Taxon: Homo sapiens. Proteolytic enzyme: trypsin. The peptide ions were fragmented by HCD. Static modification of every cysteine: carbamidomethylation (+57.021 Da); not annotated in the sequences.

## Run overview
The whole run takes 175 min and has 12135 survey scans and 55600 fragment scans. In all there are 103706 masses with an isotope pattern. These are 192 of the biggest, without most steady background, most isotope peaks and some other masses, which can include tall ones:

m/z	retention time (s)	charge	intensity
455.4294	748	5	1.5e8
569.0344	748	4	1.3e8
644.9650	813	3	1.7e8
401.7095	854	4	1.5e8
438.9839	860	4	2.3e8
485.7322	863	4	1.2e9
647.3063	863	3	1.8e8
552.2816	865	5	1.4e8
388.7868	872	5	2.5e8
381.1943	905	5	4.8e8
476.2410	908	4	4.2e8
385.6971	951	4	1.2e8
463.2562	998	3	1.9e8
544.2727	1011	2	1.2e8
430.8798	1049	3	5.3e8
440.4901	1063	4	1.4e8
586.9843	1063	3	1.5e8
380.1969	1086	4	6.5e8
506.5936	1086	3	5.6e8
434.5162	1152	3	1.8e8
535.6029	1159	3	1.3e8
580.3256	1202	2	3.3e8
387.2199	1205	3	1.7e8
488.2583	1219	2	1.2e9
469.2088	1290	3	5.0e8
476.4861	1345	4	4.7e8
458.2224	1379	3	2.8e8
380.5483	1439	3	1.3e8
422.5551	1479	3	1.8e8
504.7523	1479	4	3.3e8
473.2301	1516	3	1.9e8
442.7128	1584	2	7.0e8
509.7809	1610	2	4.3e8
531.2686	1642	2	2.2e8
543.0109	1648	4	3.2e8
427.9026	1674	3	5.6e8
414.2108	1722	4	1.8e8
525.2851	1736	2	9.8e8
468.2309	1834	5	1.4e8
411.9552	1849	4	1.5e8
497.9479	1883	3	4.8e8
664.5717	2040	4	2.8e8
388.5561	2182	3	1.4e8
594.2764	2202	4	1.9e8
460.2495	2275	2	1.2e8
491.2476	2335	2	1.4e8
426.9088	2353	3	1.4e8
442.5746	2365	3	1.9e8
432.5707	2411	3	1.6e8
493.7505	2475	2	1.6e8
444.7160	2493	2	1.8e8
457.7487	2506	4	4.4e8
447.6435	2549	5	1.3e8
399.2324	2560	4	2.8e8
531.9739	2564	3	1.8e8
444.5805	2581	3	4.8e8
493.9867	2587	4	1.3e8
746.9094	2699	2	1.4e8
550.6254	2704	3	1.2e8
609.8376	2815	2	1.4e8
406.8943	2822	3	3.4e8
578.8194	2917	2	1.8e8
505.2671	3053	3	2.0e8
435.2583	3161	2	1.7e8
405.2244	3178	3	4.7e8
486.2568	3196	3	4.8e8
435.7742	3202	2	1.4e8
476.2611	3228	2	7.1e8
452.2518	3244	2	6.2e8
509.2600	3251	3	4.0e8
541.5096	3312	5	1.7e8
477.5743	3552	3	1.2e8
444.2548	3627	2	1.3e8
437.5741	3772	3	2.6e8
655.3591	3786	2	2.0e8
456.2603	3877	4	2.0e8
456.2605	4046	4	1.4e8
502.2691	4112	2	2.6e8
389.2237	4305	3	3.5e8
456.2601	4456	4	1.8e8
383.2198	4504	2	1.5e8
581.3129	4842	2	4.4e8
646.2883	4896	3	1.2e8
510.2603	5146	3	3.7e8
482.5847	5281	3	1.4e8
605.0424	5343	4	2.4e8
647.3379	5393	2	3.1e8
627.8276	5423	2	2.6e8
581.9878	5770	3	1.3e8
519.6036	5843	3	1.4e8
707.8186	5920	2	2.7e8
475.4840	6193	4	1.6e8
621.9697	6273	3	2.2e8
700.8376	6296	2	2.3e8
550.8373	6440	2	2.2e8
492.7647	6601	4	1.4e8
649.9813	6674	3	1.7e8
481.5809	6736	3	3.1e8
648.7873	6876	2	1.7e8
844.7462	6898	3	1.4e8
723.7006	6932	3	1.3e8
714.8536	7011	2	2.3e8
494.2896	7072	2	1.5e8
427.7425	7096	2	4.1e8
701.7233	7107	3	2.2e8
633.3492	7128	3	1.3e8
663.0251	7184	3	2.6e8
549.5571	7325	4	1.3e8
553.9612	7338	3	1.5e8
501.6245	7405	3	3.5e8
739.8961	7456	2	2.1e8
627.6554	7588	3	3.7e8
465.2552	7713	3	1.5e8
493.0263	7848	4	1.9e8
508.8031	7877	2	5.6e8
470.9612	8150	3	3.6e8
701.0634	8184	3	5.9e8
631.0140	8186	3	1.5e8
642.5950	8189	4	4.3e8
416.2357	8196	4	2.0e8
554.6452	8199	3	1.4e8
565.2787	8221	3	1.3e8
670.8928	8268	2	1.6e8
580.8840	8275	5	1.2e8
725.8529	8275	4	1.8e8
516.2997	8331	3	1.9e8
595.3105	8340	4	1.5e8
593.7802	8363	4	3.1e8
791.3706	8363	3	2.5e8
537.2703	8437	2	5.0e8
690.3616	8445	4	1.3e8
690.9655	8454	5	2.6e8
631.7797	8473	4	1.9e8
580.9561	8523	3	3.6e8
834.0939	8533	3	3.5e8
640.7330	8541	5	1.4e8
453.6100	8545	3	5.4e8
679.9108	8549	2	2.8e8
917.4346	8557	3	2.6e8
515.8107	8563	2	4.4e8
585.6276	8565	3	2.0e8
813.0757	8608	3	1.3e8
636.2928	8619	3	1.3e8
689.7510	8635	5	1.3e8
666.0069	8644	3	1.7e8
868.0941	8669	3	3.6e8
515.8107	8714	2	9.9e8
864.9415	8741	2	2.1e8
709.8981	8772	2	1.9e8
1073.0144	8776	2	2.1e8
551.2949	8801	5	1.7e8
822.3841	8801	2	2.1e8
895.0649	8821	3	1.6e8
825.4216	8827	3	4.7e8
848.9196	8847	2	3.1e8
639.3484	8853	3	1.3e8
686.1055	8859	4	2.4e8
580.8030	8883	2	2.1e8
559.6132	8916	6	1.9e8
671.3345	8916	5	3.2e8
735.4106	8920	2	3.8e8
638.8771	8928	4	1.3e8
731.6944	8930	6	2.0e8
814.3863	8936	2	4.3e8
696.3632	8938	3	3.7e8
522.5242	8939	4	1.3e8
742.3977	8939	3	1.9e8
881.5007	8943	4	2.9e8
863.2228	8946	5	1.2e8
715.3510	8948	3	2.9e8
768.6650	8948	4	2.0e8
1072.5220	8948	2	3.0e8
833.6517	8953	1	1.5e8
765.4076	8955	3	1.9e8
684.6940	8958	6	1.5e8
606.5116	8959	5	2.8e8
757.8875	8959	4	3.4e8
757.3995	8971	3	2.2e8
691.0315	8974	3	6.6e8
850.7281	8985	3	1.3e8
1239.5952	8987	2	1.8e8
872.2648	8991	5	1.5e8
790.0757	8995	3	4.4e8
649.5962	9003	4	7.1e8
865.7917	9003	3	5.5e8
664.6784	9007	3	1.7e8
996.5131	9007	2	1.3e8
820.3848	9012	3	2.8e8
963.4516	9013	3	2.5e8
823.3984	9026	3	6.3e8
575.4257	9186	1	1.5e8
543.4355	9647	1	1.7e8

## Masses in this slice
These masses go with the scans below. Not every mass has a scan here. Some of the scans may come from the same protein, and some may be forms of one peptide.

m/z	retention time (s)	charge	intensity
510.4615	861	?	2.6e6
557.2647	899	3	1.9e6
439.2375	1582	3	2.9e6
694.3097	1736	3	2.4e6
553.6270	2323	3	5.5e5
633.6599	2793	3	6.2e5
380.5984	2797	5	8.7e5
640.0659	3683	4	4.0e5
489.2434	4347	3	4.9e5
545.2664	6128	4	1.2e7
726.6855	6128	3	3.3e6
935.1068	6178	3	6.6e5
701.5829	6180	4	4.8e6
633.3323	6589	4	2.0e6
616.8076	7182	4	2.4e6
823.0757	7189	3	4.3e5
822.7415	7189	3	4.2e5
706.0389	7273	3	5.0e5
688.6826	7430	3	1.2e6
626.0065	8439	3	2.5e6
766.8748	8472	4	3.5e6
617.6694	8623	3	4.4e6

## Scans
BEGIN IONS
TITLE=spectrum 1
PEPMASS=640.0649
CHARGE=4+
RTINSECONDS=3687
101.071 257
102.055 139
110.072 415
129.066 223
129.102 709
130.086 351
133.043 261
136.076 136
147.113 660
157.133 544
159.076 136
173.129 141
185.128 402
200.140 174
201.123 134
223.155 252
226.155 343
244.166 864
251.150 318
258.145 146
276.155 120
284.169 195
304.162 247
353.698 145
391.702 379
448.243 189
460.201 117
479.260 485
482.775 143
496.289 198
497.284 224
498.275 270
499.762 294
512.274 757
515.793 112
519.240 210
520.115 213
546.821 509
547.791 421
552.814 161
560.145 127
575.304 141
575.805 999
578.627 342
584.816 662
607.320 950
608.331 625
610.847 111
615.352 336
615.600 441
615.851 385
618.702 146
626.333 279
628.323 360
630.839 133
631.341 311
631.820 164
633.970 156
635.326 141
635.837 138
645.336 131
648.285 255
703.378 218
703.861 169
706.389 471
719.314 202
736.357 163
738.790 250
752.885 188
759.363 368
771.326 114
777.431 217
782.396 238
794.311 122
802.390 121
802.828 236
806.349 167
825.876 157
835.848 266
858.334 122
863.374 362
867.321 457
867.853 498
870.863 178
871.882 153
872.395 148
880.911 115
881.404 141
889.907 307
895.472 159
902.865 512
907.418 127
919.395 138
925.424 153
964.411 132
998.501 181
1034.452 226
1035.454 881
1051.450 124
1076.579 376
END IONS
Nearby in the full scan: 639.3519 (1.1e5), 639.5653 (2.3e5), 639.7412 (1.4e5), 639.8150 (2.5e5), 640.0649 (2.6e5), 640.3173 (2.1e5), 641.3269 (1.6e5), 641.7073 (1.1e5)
Top hit: HIEVQVAQETRNVSTGSAENEEK isolated at M+2, 99%
Protein: C-Jun-amino-terminal kinase-interacting protein 4 (SPAG9, O60271)
Fragment ions: 101.07 (imm Q), 102.06 (imm E), 110.07 (imm H), 129.10 (y1-H2O), 130.09 (y1-NH3), 147.11 (y1), 223.16 (a2), 251.15 (b2), 258.15 (y2-H2O), 276.16 (y2), 304.16 (b5++), 353.70 (b6++), 479.26 (b4), 519.24 (y4), 607.32 (b5), 648.29 (y5), 706.39 (b6), 719.31 (y6), 752.89 (b13++), 777.43 (b7), 806.35 (y7), 825.88 (y15++), 863.37 (y8), 880.91 (y16-H2O++), 881.40 (y16-NH3++), 889.91 (y16++), 925.42 (y17++), 964.41 (y9), 1051.45 (y10)

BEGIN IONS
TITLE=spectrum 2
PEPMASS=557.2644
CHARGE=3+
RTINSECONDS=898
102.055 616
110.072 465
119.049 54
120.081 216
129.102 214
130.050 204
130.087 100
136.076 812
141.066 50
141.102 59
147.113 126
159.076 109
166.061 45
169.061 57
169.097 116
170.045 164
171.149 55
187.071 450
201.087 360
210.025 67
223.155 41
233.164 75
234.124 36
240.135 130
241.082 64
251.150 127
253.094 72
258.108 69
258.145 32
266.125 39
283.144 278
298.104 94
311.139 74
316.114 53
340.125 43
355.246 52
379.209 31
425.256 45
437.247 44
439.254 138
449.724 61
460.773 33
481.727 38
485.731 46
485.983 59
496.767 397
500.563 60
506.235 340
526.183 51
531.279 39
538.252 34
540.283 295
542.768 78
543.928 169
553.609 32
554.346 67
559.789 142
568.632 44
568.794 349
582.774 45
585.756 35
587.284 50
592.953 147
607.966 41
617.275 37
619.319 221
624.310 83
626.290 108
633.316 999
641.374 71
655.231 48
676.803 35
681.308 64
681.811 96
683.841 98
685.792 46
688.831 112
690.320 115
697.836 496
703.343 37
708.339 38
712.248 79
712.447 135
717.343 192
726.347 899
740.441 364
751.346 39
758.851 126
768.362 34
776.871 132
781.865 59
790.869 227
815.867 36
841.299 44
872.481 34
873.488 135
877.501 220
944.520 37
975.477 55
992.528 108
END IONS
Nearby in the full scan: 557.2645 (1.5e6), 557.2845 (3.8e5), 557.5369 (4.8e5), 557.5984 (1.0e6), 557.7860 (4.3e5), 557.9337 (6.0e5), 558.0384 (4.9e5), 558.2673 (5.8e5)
Top hit: VVRQASVHDSGEEGEA, 99%
Protein: Protein phosphatase Slingshot homolog 3 (SSH3, Q8TE77)
Fragment ions: 102.06 (imm E), 110.07 (imm H), 141.07 (int AS-H2O), 159.08 (int AS), 169.06 (int GE-H2O), 171.15 (a2), 187.07 (int GE), 201.09 (y2-H2O), 240.14 (int ASV-H2O), 253.09 (int HD), 258.11 (y3-H2O), 258.15 (int ASV), 298.10 (int GEE-H2O), 316.11 (int GEE), 340.13 (int HDS), 355.25 (b3), 439.25 (b8++), 496.77 (b9++), 531.28 (b10-H2O++), 540.28 (b10++), 554.35 (b5), 559.79 (b11-H2O++), 568.79 (b11++), 624.31 (b12-H2O++), 633.32 (b12++), 641.37 (b6), 688.83 (b13-H2O++), 697.84 (b13++), 712.45 (a7), 717.34 (b14-H2O++), 726.35 (b14++), 740.44 (b7), 781.87 (b15-H2O++), 790.87 (b15++), 877.50 (b8), 992.53 (b9)

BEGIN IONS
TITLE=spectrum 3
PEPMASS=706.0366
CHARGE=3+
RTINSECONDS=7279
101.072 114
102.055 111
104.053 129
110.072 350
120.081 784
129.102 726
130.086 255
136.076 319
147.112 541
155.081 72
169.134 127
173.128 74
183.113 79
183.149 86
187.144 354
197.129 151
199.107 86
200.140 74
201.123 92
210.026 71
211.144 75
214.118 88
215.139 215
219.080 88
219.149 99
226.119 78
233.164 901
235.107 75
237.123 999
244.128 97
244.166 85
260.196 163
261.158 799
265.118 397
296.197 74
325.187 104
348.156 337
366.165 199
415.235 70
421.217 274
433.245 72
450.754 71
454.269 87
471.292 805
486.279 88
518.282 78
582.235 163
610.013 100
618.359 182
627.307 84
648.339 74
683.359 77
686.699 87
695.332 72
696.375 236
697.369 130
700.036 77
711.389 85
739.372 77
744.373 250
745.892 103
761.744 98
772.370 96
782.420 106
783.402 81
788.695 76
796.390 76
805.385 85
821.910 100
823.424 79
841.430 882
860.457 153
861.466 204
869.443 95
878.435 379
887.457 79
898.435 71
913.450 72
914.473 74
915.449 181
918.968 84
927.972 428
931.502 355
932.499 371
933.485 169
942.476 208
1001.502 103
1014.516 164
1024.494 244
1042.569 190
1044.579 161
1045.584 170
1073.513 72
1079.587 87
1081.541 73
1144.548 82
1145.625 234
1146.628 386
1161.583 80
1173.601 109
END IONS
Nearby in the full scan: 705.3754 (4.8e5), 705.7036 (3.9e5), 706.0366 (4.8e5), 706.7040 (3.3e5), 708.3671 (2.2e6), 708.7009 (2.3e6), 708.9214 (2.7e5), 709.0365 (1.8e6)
Top hit: LFVNAQRAAAMTPPEEELK isolated at M+1, 99%
Protein: Rab3 GTPase-activating protein catalytic subunit (RAB3GAP1, Q15042)
Fragment ions: 101.07 (imm Q), 102.06 (imm E), 104.05 (imm M), 120.08 (imm F), 129.10 (y1-H2O), 130.09 (y1-NH3), 147.11 (y1), 214.12 (int AAA), 233.16 (a2), 260.20 (y2), 261.16 (b2), 415.24 (b7++), 421.22 (y7++), 450.75 (b8++), 486.28 (b9++), 518.28 (y4), 582.24 (int PPEEE), 744.37 (y6), 823.42 (y7-H2O), 841.43 (y7), 878.44 (y16++), 918.97 (y17-H2O++), 927.97 (y17++), 942.48 (y8), 1001.50 (y18++), 1042.57 (b10), 1073.51 (y9), 1144.55 (y10), 1145.63 (a11), 1146.63 (a11 isotope), 1173.60 (b11)

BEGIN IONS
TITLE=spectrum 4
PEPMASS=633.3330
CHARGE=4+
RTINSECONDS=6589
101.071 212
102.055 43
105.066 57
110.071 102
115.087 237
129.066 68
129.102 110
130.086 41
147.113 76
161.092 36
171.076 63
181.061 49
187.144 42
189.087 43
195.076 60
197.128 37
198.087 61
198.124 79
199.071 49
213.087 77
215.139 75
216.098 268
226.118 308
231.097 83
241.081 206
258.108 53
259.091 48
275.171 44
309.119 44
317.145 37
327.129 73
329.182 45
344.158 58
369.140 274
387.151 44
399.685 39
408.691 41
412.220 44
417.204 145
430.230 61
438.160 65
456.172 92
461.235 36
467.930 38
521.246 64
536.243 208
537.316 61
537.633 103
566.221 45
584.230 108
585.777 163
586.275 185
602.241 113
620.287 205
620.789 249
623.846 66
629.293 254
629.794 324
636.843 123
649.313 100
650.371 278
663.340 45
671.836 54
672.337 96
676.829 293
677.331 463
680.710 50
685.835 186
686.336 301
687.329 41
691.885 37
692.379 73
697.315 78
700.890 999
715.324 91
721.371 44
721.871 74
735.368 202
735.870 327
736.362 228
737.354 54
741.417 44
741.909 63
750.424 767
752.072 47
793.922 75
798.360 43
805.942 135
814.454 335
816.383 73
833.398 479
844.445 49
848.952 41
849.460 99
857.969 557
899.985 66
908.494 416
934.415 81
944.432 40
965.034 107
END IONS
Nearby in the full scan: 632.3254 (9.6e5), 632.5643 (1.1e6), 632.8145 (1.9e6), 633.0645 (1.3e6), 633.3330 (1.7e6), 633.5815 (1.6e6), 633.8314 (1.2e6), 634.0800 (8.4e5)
Top hit: EEQSQITSQVTGQIGWRREGIK, 90%
Protein: AP-2 complex subunit mu (AP2M1, Q96CW1)
Fragment ions: 101.07 (imm Q), 102.06 (a1), 129.10 (y1-H2O), 130.09 (y1-NH3), 147.11 (y1), 231.10 (a2), 241.08 (b2-H2O), 259.09 (b2), 317.15 (int TSQ), 329.18 (int SQI), 344.16 (int QSQ), 369.14 (b3-H2O), 387.15 (b3), 430.23 (int SQIT), 456.17 (b4-H2O), 584.23 (b5-H2O), 602.24 (b5), 650.37 (y11++), 687.33 (a6), 691.89 (y12-H2O++), 692.38 (y12-NH3++), 697.32 (b6-H2O), 700.89 (y12++), 715.32 (b6), 741.42 (y13-H2O++), 741.91 (y13-NH3++), 750.42 (y13++), 798.36 (b7-H2O), 805.94 (y14-NH3++), 814.45 (y14++), 849.46 (y15-NH3++), 857.97 (y15++), 899.99 (y16-NH3++), 908.49 (y16++), 965.03 (y17++)

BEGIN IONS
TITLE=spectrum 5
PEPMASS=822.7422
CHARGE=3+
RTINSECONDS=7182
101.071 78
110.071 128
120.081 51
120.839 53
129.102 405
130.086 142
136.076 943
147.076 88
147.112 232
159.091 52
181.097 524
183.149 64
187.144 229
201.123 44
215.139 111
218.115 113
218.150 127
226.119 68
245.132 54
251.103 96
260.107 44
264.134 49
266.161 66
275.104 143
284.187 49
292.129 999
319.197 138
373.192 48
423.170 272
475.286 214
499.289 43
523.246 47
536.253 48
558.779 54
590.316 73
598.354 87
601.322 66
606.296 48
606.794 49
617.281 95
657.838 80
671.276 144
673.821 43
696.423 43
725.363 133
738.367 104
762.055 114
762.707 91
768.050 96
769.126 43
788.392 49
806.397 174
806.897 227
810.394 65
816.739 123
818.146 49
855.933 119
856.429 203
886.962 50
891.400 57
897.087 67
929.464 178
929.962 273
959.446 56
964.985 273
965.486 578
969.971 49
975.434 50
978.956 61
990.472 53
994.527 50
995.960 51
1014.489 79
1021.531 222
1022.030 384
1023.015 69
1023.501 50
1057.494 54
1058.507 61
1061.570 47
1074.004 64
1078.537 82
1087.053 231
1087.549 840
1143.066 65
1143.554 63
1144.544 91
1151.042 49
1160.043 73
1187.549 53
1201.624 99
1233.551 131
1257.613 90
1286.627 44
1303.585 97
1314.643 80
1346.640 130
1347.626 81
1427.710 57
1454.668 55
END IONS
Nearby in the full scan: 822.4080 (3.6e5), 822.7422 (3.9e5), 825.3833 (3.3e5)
Top hit: YQMLAFVHKLPCRDDDGVTAK isolated at M+2, 99%
Protein: ARF GTPase-activating protein GIT1 (GIT1, Q9Y2X7)
Fragment ions: 101.07 (imm Q), 110.07 (imm H), 120.08 (imm F), 129.10 (y1-H2O), 130.09 (y1-NH3), 136.08 (imm Y), 147.11 (y1), 201.12 (y2-NH3), 218.15 (y2), 245.13 (int ML), 260.11 (int QM), 264.13 (a2), 266.16 (int HK), 275.10 (b2-NH3), 292.13 (b2), 319.20 (y3), 373.19 (int QML), 423.17 (b3), 475.29 (y5), 536.25 (b4), 590.32 (y6), 617.28 (y11++), 673.82 (y12++), 806.40 (y14++), 806.90 (y14++ isotope), 855.93 (y15++), 856.43 (y15++ isotope), 929.46 (y16++), 929.96 (y16++ isotope), 959.45 (y9-NH3), 964.99 (y17++), 965.49 (y17++ isotope), 1021.53 (y18++), 1022.03 (y18++ isotope), 1078.54 (y19-NH3++), 1087.05 (y19++), 1087.55 (y19++ isotope), 1151.04 (b20-NH3++), 1233.55 (y11), 1346.64 (y12)

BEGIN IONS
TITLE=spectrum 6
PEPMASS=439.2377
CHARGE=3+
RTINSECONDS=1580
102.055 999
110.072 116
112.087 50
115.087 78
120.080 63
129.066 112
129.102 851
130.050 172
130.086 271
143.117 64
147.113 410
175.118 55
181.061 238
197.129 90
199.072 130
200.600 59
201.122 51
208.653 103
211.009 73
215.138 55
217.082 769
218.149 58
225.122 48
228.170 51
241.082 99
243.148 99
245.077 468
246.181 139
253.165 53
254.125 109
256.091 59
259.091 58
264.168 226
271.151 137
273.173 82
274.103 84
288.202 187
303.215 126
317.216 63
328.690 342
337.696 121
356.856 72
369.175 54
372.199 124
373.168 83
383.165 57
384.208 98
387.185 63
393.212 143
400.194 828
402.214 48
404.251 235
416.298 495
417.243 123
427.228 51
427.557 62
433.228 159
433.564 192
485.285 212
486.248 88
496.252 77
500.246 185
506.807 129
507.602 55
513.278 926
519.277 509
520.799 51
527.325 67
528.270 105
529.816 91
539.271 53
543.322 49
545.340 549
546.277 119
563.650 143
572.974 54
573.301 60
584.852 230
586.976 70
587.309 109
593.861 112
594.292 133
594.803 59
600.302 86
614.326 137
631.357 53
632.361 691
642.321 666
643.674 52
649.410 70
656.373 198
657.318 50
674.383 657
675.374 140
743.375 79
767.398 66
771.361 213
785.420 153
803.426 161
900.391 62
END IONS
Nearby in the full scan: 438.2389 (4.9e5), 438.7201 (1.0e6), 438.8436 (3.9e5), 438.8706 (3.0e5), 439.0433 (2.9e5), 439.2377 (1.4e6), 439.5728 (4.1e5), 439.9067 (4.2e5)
Top hit: NRELEEELRK, 99%
Protein: C-Jun-amino-terminal kinase-interacting protein 4 (SPAG9, O60271)
Fragment ions: 102.06 (imm E), 112.09 (imm R-NH3), 129.10 (y1-H2O), 130.09 (y1-NH3), 147.11 (y1), 200.60 (b3++), 208.65 (y3++), 241.08 (int EE-H2O), 254.13 (b2-NH3), 259.09 (int EE), 264.17 (y4-H2O++), 271.15 (b2), 273.17 (y4++), 303.22 (y2), 328.69 (y5-H2O++), 337.70 (y5++), 372.20 (a3), 383.17 (b3-NH3), 393.21 (y6-H2O++), 400.19 (b3), 402.21 (y6++), 416.30 (y3), 433.56 (precursor-NH3+++), 485.29 (a4), 496.25 (b4-NH3), 513.28 (b4), 527.33 (y4-H2O), 545.34 (y4), 614.33 (a5), 642.32 (b5), 656.37 (y5-H2O), 674.38 (y5), 771.36 (b6), 785.42 (y6-H2O), 803.43 (y6)

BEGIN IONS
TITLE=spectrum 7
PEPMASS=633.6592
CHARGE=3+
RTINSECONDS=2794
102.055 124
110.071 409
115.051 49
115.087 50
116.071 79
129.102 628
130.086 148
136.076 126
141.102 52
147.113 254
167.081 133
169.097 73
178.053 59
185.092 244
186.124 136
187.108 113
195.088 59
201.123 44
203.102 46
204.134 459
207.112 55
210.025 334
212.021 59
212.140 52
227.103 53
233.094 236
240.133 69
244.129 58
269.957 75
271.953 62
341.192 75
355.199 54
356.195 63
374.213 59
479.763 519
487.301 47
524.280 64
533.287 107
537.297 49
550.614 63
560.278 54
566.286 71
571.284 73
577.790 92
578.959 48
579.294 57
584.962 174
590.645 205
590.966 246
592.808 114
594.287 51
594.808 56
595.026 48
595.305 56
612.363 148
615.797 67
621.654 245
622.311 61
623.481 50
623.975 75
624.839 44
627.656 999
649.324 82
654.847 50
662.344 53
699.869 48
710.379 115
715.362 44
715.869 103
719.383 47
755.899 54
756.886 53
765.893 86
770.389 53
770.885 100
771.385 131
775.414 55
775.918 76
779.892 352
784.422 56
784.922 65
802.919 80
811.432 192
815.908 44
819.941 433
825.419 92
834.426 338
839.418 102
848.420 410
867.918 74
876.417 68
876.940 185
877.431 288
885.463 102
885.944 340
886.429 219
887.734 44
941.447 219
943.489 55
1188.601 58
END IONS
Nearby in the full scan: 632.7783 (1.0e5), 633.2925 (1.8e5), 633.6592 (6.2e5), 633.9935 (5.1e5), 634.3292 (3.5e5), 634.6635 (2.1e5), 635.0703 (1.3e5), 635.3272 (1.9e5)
Top hit: EMANLRPEGRLYQHGK, 99%
Protein: Rab3 GTPase-activating protein catalytic subunit (RAB3GAP1, Q15042)
Fragment ions: 102.06 (a1), 110.07 (imm H), 129.10 (y1-H2O), 130.09 (y1-NH3), 136.08 (imm Y), 147.11 (y1), 186.12 (y2-H2O), 187.11 (y2-NH3), 195.09 (int HG), 204.13 (y2), 227.10 (int PE), 233.09 (a2), 341.19 (y3), 479.76 (y8++), 577.79 (b10++), 590.65 (y15+++), 592.81 (y10++), 627.66 (precursor-H2O+++), 662.34 (y11-NH3++), 715.36 (b6), 715.87 (b12++), 770.89 (b13-H2O++), 771.39 (b13-NH3++), 775.41 (y13-H2O++), 775.92 (y13-NH3++), 779.89 (b13++), 784.42 (y13++), 784.92 (y13++ isotope), 811.43 (y14-NH3++), 819.94 (y14++), 839.42 (b14-H2O++), 848.42 (b14++), 867.92 (b15-H2O++), 876.94 (b15++), 885.46 (y15++), 941.45 (b8)

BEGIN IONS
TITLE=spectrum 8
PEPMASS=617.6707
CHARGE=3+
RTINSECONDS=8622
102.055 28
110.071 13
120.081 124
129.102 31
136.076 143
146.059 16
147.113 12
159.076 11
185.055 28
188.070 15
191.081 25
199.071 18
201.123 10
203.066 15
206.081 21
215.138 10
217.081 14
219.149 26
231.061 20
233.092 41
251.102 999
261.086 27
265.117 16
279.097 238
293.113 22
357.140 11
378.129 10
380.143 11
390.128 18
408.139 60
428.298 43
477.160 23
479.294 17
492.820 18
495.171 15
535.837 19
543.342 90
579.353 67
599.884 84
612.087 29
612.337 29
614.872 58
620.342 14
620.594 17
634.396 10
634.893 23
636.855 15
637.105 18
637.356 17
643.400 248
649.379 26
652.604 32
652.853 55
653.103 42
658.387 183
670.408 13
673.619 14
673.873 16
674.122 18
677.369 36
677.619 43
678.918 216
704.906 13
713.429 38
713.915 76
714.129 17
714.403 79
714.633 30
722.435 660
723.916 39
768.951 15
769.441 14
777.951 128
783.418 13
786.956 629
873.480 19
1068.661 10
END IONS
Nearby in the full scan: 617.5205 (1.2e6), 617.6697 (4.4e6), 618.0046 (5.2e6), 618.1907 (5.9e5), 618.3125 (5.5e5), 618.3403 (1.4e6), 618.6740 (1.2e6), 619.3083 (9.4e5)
Top hit: DYESASLTEVRALLRK, 99%
Protein: Alpha-actinin-2 (ACTN2, P35609)
Fragment ions: 102.06 (imm E), 129.10 (y1-H2O), 136.08 (imm Y), 147.11 (y1), 159.08 (int SA), 199.07 (int ES-H2O), 201.12 (int SL), 215.14 (int LT), 217.08 (int ES), 251.10 (a2), 261.09 (b2-H2O), 265.12 (int YE-CO), 279.10 (b2), 293.11 (int YE), 380.14 (a3), 390.13 (b3-H2O), 408.14 (b3), 428.30 (y7++), 477.16 (b4-H2O), 492.82 (y8++), 495.17 (b4), 543.34 (y9++), 599.88 (y10++), 634.40 (y11-H2O++), 634.89 (y11-NH3++), 643.40 (y11++), 670.41 (y12-NH3++), 678.92 (y12++), 713.43 (y13-H2O++), 713.92 (y13-NH3++), 722.44 (y13++), 777.95 (y14-H2O++), 786.96 (y14++)

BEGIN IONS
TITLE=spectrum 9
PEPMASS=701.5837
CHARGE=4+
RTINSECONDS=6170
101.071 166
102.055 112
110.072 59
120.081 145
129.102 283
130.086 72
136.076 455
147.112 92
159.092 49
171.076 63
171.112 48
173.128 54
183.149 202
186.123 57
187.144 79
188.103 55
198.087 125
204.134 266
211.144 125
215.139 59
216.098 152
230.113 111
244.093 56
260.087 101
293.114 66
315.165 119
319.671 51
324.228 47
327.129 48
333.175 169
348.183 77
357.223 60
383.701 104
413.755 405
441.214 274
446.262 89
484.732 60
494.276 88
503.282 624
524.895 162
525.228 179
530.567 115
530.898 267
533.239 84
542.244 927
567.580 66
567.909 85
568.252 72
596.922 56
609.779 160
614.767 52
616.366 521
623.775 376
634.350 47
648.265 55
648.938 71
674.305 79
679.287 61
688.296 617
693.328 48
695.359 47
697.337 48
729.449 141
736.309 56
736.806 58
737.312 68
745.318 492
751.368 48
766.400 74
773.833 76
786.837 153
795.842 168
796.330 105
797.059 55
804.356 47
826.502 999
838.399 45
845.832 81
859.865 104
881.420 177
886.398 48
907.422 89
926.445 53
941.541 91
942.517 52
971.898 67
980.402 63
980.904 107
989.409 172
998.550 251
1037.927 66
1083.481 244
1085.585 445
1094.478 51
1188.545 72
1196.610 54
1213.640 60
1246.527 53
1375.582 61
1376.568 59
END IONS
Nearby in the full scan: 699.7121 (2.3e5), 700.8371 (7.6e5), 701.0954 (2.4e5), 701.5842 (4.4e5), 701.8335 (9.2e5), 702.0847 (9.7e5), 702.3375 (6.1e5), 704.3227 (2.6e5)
Top hit: LSRHGSGADSDYENTQSGDPLLGLEGK, 99%
Protein: ARF GTPase-activating protein GIT1 (GIT1, Q9Y2X7)
Fragment ions: 101.07 (imm Q), 102.06 (imm E), 110.07 (imm H), 129.10 (y1-H2O), 130.09 (y1-NH3), 136.08 (imm Y), 147.11 (y1), 171.11 (int LG), 173.13 (a2), 183.15 (int PL-CO), 186.12 (y2-H2O), 188.10 (int NT-CO), 198.09 (int NT-H2O), 204.13 (y2), 211.14 (int PL), 216.10 (int NT), 230.11 (int TQ), 244.09 (int EN), 260.09 (int SGD), 293.11 (int YE), 315.17 (y3-H2O), 319.67 (b6++), 324.23 (int PLL), 333.18 (y3), 348.18 (b7++), 357.22 (b3), 383.70 (b8++), 413.76 (y8++), 441.21 (b9++), 446.26 (y4), 484.73 (b10++), 503.28 (y5), 530.90 (b15+++), 533.24 (b11-H2O++), 542.24 (b11++), 614.77 (b12-H2O++), 616.37 (y6), 623.78 (b12++), 679.29 (b13-H2O++), 688.30 (b13++), 695.36 (b7), 729.45 (y7), 736.31 (b14-H2O++), 736.81 (b14-NH3++), 737.31 (b14-NH3++ isotope), 745.32 (b14++), 766.40 (b8), 786.84 (b15-H2O++), 795.84 (b15++), 826.50 (y8), 859.87 (b16++), 881.42 (b9), 886.40 (b26+++), 980.40 (b19-H2O++), 980.90 (b19-NH3++), 989.41 (b19++), 998.55 (y10), 1083.48 (b11), 1085.59 (y11), 1094.48 (b21++), 1196.61 (y12-NH3), 1213.64 (y12), 1375.58 (b13)

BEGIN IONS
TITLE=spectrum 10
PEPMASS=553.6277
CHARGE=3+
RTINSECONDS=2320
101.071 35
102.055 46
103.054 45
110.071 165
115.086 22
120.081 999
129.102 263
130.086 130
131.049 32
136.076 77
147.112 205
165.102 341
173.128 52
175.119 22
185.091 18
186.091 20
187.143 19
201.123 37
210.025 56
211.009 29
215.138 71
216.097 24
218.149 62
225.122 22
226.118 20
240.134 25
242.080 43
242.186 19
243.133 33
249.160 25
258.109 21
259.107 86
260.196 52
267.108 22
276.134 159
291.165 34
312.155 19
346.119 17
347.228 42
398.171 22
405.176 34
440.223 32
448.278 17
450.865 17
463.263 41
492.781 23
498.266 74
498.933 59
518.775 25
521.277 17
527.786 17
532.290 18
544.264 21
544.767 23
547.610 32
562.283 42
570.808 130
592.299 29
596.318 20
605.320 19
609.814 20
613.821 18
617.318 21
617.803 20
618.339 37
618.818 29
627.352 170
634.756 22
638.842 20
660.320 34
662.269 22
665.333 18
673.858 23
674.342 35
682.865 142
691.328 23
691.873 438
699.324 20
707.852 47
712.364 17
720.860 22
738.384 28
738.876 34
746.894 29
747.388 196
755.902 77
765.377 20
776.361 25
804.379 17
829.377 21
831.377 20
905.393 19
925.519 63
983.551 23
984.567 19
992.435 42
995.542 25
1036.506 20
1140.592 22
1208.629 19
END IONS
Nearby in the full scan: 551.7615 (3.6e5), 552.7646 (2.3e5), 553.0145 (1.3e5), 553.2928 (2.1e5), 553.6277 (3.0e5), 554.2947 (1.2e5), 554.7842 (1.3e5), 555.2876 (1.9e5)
Top hit: FQELSQPRSHTSLK isolated at M+1, 99%
Protein: C-Jun-amino-terminal kinase-interacting protein 4 (SPAG9, O60271)
Fragment ions: 101.07 (imm Q), 102.06 (imm E), 110.07 (imm H), 120.08 (imm F), 129.10 (y1-H2O), 130.09 (y1-NH3), 147.11 (y1), 173.13 (int LS-CO), 201.12 (int LS), 215.14 (int EL-CO), 216.10 (int SQ), 225.12 (int EL-H2O), 226.12 (int QP), 242.19 (y2-H2O), 243.13 (int EL), 258.11 (int QE), 259.11 (b2-NH3), 260.20 (y2), 276.13 (b2), 347.23 (y3), 405.18 (b3), 448.28 (y4), 463.26 (y8++), 518.78 (y9-NH3++), 570.81 (y10++), 618.34 (y11-H2O++), 627.35 (y11++), 682.87 (y12-H2O++), 691.33 (b12-NH3++), 691.87 (y12++), 746.89 (y13-H2O++), 755.90 (y13++), 925.52 (y8)

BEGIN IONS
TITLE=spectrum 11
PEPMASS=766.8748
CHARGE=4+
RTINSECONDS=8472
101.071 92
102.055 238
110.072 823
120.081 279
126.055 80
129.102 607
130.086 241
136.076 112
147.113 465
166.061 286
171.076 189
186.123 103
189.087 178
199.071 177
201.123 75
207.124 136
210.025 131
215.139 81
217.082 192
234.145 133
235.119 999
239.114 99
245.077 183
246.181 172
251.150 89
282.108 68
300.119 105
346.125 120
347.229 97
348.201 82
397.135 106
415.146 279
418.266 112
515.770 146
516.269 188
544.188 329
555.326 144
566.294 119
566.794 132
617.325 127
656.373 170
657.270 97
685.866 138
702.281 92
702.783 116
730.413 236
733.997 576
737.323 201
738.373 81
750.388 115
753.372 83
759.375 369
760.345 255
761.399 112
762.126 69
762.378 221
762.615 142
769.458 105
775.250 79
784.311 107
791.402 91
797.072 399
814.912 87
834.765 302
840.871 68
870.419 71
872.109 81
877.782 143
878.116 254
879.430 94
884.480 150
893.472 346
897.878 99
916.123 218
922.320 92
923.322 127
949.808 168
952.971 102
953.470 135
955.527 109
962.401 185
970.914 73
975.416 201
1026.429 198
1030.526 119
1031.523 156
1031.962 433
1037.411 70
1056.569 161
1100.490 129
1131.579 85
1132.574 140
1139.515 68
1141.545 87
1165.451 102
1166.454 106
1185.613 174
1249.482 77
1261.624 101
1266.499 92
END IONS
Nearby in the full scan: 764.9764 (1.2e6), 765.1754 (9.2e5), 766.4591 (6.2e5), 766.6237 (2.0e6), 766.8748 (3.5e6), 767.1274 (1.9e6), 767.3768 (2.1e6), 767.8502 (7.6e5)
Top hit: ESTDEILGRSAFEEEGKETADITHALSK isolated at M+1, 99%
Protein: Rab3 GTPase-activating protein catalytic subunit (RAB3GAP1, Q15042)
Fragment ions: 102.06 (a1), 110.07 (imm H), 120.08 (imm F), 129.10 (y1-H2O), 130.09 (y1-NH3), 147.11 (y1), 186.12 (int GK), 189.09 (a2), 199.07 (b2-H2O), 201.12 (y4-NH3++), 215.14 (int IT), 217.08 (b2), 234.15 (y2), 239.11 (int TH), 245.08 (int DE), 300.12 (b3-H2O), 346.13 (int TDE), 347.23 (y3), 415.15 (b4-H2O), 418.27 (y4), 544.19 (b5-H2O), 555.33 (y5), 656.37 (y6), 657.27 (b6-H2O), 685.87 (y13++), 750.39 (y14++), 759.38 (y21+++), 762.13 (precursor-H2O++++), 762.38 (precursor-H2O++++ isotope), 769.46 (y7), 797.07 (y22+++), 814.91 (y15++), 834.77 (y23+++), 870.42 (y16-H2O++), 877.78 (y24+++), 878.12 (y24+++ isotope), 879.43 (y16++), 884.48 (y8), 916.12 (y25+++), 949.81 (y26+++), 952.97 (y17++), 953.47 (y17++ isotope), 955.53 (y9), 1056.57 (y10), 1141.55 (b11-H2O), 1185.61 (y11)

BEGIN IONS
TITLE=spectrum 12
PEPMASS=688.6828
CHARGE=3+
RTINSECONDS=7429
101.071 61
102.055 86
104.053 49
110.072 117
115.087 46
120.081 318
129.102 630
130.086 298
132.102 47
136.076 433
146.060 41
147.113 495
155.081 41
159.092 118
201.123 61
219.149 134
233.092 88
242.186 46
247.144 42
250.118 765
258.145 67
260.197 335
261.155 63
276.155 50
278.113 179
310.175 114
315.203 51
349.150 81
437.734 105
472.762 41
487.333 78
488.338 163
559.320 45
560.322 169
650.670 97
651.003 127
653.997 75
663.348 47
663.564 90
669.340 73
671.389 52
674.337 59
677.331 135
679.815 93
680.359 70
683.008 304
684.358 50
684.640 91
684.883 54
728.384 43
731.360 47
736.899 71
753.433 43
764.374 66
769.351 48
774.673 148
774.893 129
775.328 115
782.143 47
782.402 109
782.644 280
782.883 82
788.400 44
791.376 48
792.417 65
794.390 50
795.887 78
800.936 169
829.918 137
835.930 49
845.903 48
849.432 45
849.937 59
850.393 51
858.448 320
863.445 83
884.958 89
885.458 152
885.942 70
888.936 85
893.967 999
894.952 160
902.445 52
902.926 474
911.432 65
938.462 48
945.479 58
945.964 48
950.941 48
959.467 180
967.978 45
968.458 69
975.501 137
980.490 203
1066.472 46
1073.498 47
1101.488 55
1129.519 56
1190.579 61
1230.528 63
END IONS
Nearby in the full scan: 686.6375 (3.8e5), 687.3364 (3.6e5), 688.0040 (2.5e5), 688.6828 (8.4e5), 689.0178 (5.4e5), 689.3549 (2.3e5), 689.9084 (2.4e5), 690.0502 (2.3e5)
Top hit: NYADQISRLEEREAELK, 99%
Protein: C-Jun-amino-terminal kinase-interacting protein 4 (SPAG9, O60271)
Fragment ions: 101.07 (imm Q), 102.06 (imm E), 129.10 (y1-H2O), 130.09 (y1-NH3), 136.08 (imm Y), 147.11 (y1), 201.12 (int IS), 242.19 (y2-H2O), 250.12 (a2), 260.20 (y2), 278.11 (b2), 349.15 (b3), 437.73 (y7++), 650.67 (y16+++), 651.00 (y16+++ isotope), 680.36 (y11++), 683.01 (precursor-NH3+++), 736.90 (y12++), 775.33 (b7-NH3), 792.42 (y13-NH3++), 800.94 (y13++), 849.94 (y14-NH3++), 858.45 (y14++), 884.96 (y15-H2O++), 885.46 (y15-NH3++), 893.97 (y15++), 902.93 (b15++), 959.47 (b16++), 975.50 (y16++), 1190.58 (b10)

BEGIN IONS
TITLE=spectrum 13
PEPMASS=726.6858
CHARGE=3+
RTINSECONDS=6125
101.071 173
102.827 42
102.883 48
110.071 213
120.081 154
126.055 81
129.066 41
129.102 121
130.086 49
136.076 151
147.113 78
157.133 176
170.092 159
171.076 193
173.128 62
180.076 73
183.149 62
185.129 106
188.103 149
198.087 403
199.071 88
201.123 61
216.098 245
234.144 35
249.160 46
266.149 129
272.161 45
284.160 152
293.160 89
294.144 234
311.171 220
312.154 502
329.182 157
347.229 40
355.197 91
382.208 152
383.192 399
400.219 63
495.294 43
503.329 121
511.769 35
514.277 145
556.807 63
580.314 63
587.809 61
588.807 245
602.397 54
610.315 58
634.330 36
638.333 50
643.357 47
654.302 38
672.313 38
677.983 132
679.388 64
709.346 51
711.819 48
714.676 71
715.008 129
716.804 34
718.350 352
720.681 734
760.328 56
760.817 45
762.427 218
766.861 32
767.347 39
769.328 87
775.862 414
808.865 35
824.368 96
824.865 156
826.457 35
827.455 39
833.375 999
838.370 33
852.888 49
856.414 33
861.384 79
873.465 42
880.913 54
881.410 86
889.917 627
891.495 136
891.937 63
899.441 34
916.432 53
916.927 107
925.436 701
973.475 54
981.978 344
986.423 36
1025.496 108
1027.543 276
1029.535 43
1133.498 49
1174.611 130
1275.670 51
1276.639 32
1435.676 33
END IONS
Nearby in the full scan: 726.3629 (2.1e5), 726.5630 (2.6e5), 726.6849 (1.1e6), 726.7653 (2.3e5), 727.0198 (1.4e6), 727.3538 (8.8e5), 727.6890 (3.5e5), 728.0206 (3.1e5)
Top hit: QSIAIDDCTFHQCVRLSK, 99%
Protein: AP-2 complex subunit mu (AP2M1, Q96CW1)
Fragment ions: 101.07 (a1), 110.07 (imm H), 120.08 (imm F), 129.10 (y1-H2O), 130.09 (y1-NH3), 147.11 (y1), 157.13 (int IA-CO), 173.13 (int SI-CO), 185.13 (int IA), 188.10 (a2), 198.09 (b2-H2O), 199.07 (b2-NH3), 201.12 (int SI), 216.10 (b2), 234.14 (y2), 272.16 (int SIA), 311.17 (b3-H2O), 312.15 (b3-NH3), 329.18 (b3), 347.23 (y3), 382.21 (b4-H2O), 383.19 (b4-NH3), 400.22 (b4), 495.29 (b5-H2O), 503.33 (y4), 514.28 (y8++), 587.81 (y9++), 602.40 (y5), 610.32 (b6-H2O), 638.33 (y10++), 709.35 (y11-H2O++), 718.35 (y11++), 720.68 (precursor-H2O+++), 762.43 (y6), 766.86 (y12-H2O++), 767.35 (y12-NH3++), 775.86 (y12++), 824.37 (y13-H2O++), 824.87 (y13-NH3++), 833.38 (y13++), 838.37 (b14++), 873.47 (y7-NH3), 880.91 (y14-H2O++), 881.41 (y14-NH3++), 889.92 (y14++), 916.93 (y15-NH3++), 925.44 (y15++), 981.98 (y16++), 986.42 (b9-H2O), 1025.50 (y17++), 1027.54 (y8), 1133.50 (b10-H2O), 1174.61 (y9), 1275.67 (y10)

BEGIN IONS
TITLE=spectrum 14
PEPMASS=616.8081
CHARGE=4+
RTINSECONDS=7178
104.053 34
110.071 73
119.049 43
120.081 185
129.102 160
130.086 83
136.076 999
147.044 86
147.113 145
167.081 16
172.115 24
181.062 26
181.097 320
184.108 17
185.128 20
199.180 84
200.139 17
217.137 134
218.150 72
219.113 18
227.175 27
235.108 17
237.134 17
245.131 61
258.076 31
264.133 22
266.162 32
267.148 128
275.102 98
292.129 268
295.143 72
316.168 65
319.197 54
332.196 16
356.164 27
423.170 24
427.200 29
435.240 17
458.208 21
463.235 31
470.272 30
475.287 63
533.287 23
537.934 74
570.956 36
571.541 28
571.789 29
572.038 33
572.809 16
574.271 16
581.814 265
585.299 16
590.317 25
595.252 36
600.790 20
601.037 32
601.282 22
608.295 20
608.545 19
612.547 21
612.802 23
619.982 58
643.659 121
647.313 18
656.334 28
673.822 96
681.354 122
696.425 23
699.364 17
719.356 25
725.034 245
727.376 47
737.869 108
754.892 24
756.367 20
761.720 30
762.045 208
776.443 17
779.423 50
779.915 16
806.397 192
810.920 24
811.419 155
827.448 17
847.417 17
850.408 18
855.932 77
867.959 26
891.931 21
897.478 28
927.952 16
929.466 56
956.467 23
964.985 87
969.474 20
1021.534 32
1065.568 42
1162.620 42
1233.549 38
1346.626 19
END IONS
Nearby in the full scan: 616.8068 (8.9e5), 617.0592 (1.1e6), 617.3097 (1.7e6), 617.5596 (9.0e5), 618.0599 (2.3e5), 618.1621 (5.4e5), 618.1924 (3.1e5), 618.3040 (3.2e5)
Top hit: YQMLAFVHKLPCRDDDGVTAK, 99%
Protein: ARF GTPase-activating protein GIT1 (GIT1, Q9Y2X7)
Fragment ions: 104.05 (imm M), 110.07 (imm H), 120.08 (imm F), 129.10 (y1-H2O), 130.09 (y1-NH3), 136.08 (imm Y), 147.11 (y1), 185.13 (int LA), 200.14 (y2-H2O), 217.14 (int ML-CO), 218.15 (y2), 219.11 (int AF), 237.13 (int VH), 245.13 (int ML), 264.13 (a2), 266.16 (int HK), 275.10 (b2-NH3), 292.13 (b2), 316.17 (int MLA), 319.20 (y3), 332.20 (int LAF), 423.17 (b3), 463.24 (int MLAF), 475.29 (y5), 537.93 (y14+++), 570.96 (y15+++), 590.32 (y6), 612.55 (precursor-NH3++++), 612.80 (precursor-NH3++++ isotope), 619.98 (y16+++), 643.66 (y17+++), 673.82 (y12++), 681.35 (y18+++), 725.03 (y19+++), 737.87 (y13++), 806.40 (y14++), 847.42 (y15-NH3++), 855.93 (y15++), 929.47 (y16++), 956.47 (y17-NH3++), 964.99 (y17++), 1021.53 (y18++), 1233.55 (y11), 1346.63 (y12)
Likely also present: FFYAGTPPAGLAADSHVK/3 at m/z 616.98, with 295.14 (b2), 458.21 (b3), 470.27 (y4), 585.30 (y5), 656.33 (y6), 727.38 (y7), 897.48 (y9), 1065.57 (y11), 1162.62 (y12)

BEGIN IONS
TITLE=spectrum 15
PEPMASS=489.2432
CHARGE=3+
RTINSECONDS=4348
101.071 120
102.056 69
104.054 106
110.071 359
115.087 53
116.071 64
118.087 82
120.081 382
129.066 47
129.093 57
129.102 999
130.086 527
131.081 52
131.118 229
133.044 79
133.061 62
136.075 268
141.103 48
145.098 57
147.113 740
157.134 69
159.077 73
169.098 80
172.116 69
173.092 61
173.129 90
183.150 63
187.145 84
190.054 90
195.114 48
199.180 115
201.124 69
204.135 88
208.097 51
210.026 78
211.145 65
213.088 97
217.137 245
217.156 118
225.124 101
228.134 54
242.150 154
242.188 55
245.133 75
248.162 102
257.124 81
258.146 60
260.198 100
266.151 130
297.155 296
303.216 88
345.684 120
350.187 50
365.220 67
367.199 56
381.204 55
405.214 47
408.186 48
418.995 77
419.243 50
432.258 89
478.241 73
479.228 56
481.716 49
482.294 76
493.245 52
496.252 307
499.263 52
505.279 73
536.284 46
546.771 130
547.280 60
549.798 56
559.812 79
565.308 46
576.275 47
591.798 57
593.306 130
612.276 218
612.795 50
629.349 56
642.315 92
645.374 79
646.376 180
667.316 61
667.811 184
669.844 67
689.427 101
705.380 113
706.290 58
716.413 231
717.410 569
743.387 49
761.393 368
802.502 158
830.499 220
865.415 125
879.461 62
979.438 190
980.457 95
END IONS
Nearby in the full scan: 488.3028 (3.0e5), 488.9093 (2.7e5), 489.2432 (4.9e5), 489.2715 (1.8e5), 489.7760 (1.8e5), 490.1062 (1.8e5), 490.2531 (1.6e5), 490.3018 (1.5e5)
Top hit: LQMLNCCIERK isolated at M+1, 99%
Protein: Rab3 GTPase-activating protein catalytic subunit (RAB3GAP1, Q15042)
Fragment ions: 101.07 (imm Q), 102.06 (imm E), 104.05 (imm M), 129.10 (y1-H2O), 130.09 (y1-NH3), 133.04 (imm C(cam)), 147.11 (y1), 225.12 (b2-NH3), 242.15 (b2), 303.22 (y2), 432.26 (y3), 481.72 (y7-NH3++), 546.77 (y8++), 612.28 (y9++), 667.32 (y10-H2O++), 667.81 (y10-NH3++), 705.38 (y5), 865.42 (y6), 979.44 (y7)

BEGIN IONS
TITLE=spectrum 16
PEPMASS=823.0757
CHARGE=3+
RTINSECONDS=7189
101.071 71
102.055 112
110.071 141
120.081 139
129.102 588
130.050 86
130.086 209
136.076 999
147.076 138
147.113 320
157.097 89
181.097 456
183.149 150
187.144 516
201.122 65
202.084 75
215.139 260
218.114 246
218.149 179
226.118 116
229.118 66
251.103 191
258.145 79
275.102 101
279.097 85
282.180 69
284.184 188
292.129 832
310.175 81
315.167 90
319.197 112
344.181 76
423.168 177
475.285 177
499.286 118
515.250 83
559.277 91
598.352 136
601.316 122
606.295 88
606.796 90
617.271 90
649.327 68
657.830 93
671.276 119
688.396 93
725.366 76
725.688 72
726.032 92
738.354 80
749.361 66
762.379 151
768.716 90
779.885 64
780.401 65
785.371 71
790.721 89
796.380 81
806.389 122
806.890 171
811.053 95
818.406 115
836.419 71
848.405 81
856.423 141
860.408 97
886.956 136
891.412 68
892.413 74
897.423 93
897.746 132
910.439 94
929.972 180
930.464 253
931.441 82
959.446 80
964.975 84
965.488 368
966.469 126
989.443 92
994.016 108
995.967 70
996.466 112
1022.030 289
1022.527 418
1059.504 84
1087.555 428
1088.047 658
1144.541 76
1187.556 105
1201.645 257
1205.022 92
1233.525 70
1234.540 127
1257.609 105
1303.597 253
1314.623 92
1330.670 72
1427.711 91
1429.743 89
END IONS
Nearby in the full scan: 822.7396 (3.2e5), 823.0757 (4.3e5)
Top hit: YQMLAFVHKLPCRDDDGVTAK isolated at M+3, 90%
Protein: ARF GTPase-activating protein GIT1 (GIT1, Q9Y2X7)
Fragment ions: 101.07 (imm Q), 110.07 (imm H), 120.08 (imm F), 129.10 (y1-H2O), 130.09 (y1-NH3), 136.08 (imm Y), 147.11 (y1), 201.12 (y2-NH3), 218.15 (y2), 258.15 (int GVT), 275.10 (b2-NH3), 292.13 (b2), 319.20 (y3), 423.17 (b3), 475.29 (y5), 617.27 (y11++), 806.39 (y14++), 806.89 (y14++ isotope), 959.45 (y9-NH3), 964.98 (y17++)

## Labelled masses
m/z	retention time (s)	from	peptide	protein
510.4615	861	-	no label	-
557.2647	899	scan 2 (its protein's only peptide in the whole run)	VVRQASVHDSGEEGEA	SSH3 (rests on one peptide)
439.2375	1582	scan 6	NRELEEELRK	SPAG9
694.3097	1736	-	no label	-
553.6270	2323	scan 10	FQELSQPRSHTSLK isolated at M+1	SPAG9
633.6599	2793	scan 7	EMANLRPEGRLYQHGK	RAB3GAP1
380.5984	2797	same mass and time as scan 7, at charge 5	EMANLRPEGRLYQHGK	RAB3GAP1
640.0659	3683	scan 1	HIEVQVAQETRNVSTGSAENEEK isolated at M+2	SPAG9
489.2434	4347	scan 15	LQMLNCCIERK isolated at M+1	RAB3GAP1
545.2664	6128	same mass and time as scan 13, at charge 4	QSIAIDDCTFHQCVRLSK	AP2M1
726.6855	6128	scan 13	QSIAIDDCTFHQCVRLSK	AP2M1
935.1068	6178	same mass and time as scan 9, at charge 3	LSRHGSGADSDYENTQSGDPLLGLEGK	GIT1
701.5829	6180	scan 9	LSRHGSGADSDYENTQSGDPLLGLEGK	GIT1
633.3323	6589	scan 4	EEQSQITSQVTGQIGWRREGIK	AP2M1
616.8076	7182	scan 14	YQMLAFVHKLPCRDDDGVTAK	GIT1
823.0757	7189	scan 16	YQMLAFVHKLPCRDDDGVTAK isolated at M+3	GIT1
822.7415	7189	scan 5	YQMLAFVHKLPCRDDDGVTAK isolated at M+2	GIT1
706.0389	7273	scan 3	LFVNAQRAAAMTPPEEELK isolated at M+1	RAB3GAP1
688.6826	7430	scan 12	NYADQISRLEEREAELK	SPAG9
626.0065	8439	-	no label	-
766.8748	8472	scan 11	ESTDEILGRSAFEEEGKETADITHALSK isolated at M+1	RAB3GAP1
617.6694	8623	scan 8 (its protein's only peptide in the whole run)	DYESASLTEVRALLRK	ACTN2 (rests on one peptide)

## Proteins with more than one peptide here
- Scans 1, 6, 10 and 12: 4 peptides of C-Jun-amino-terminal kinase-interacting protein 4 (SPAG9, O60271). These scans cover residues 137-153, 234-247, 316-338 and 466-475 of its 1321 residues.
- Scans 3, 7, 11 and 15: 4 peptides of Rab3 GTPase-activating protein catalytic subunit (RAB3GAP1, Q15042). These scans cover residues 339-366, 517-527, 610-625 and 897-915 of its 981 residues.
- Scans 4 and 13: 2 peptides of AP-2 complex subunit mu (AP2M1, Q96CW1). These scans cover residues 146-167 and 239-256 of its 435 residues.
- Scans 5, 9, 14 and 16: 2 peptides of ARF GTPase-activating protein GIT1 (GIT1, Q9Y2X7). These scans cover residues 111-131 and 587-613 of its 761 residues.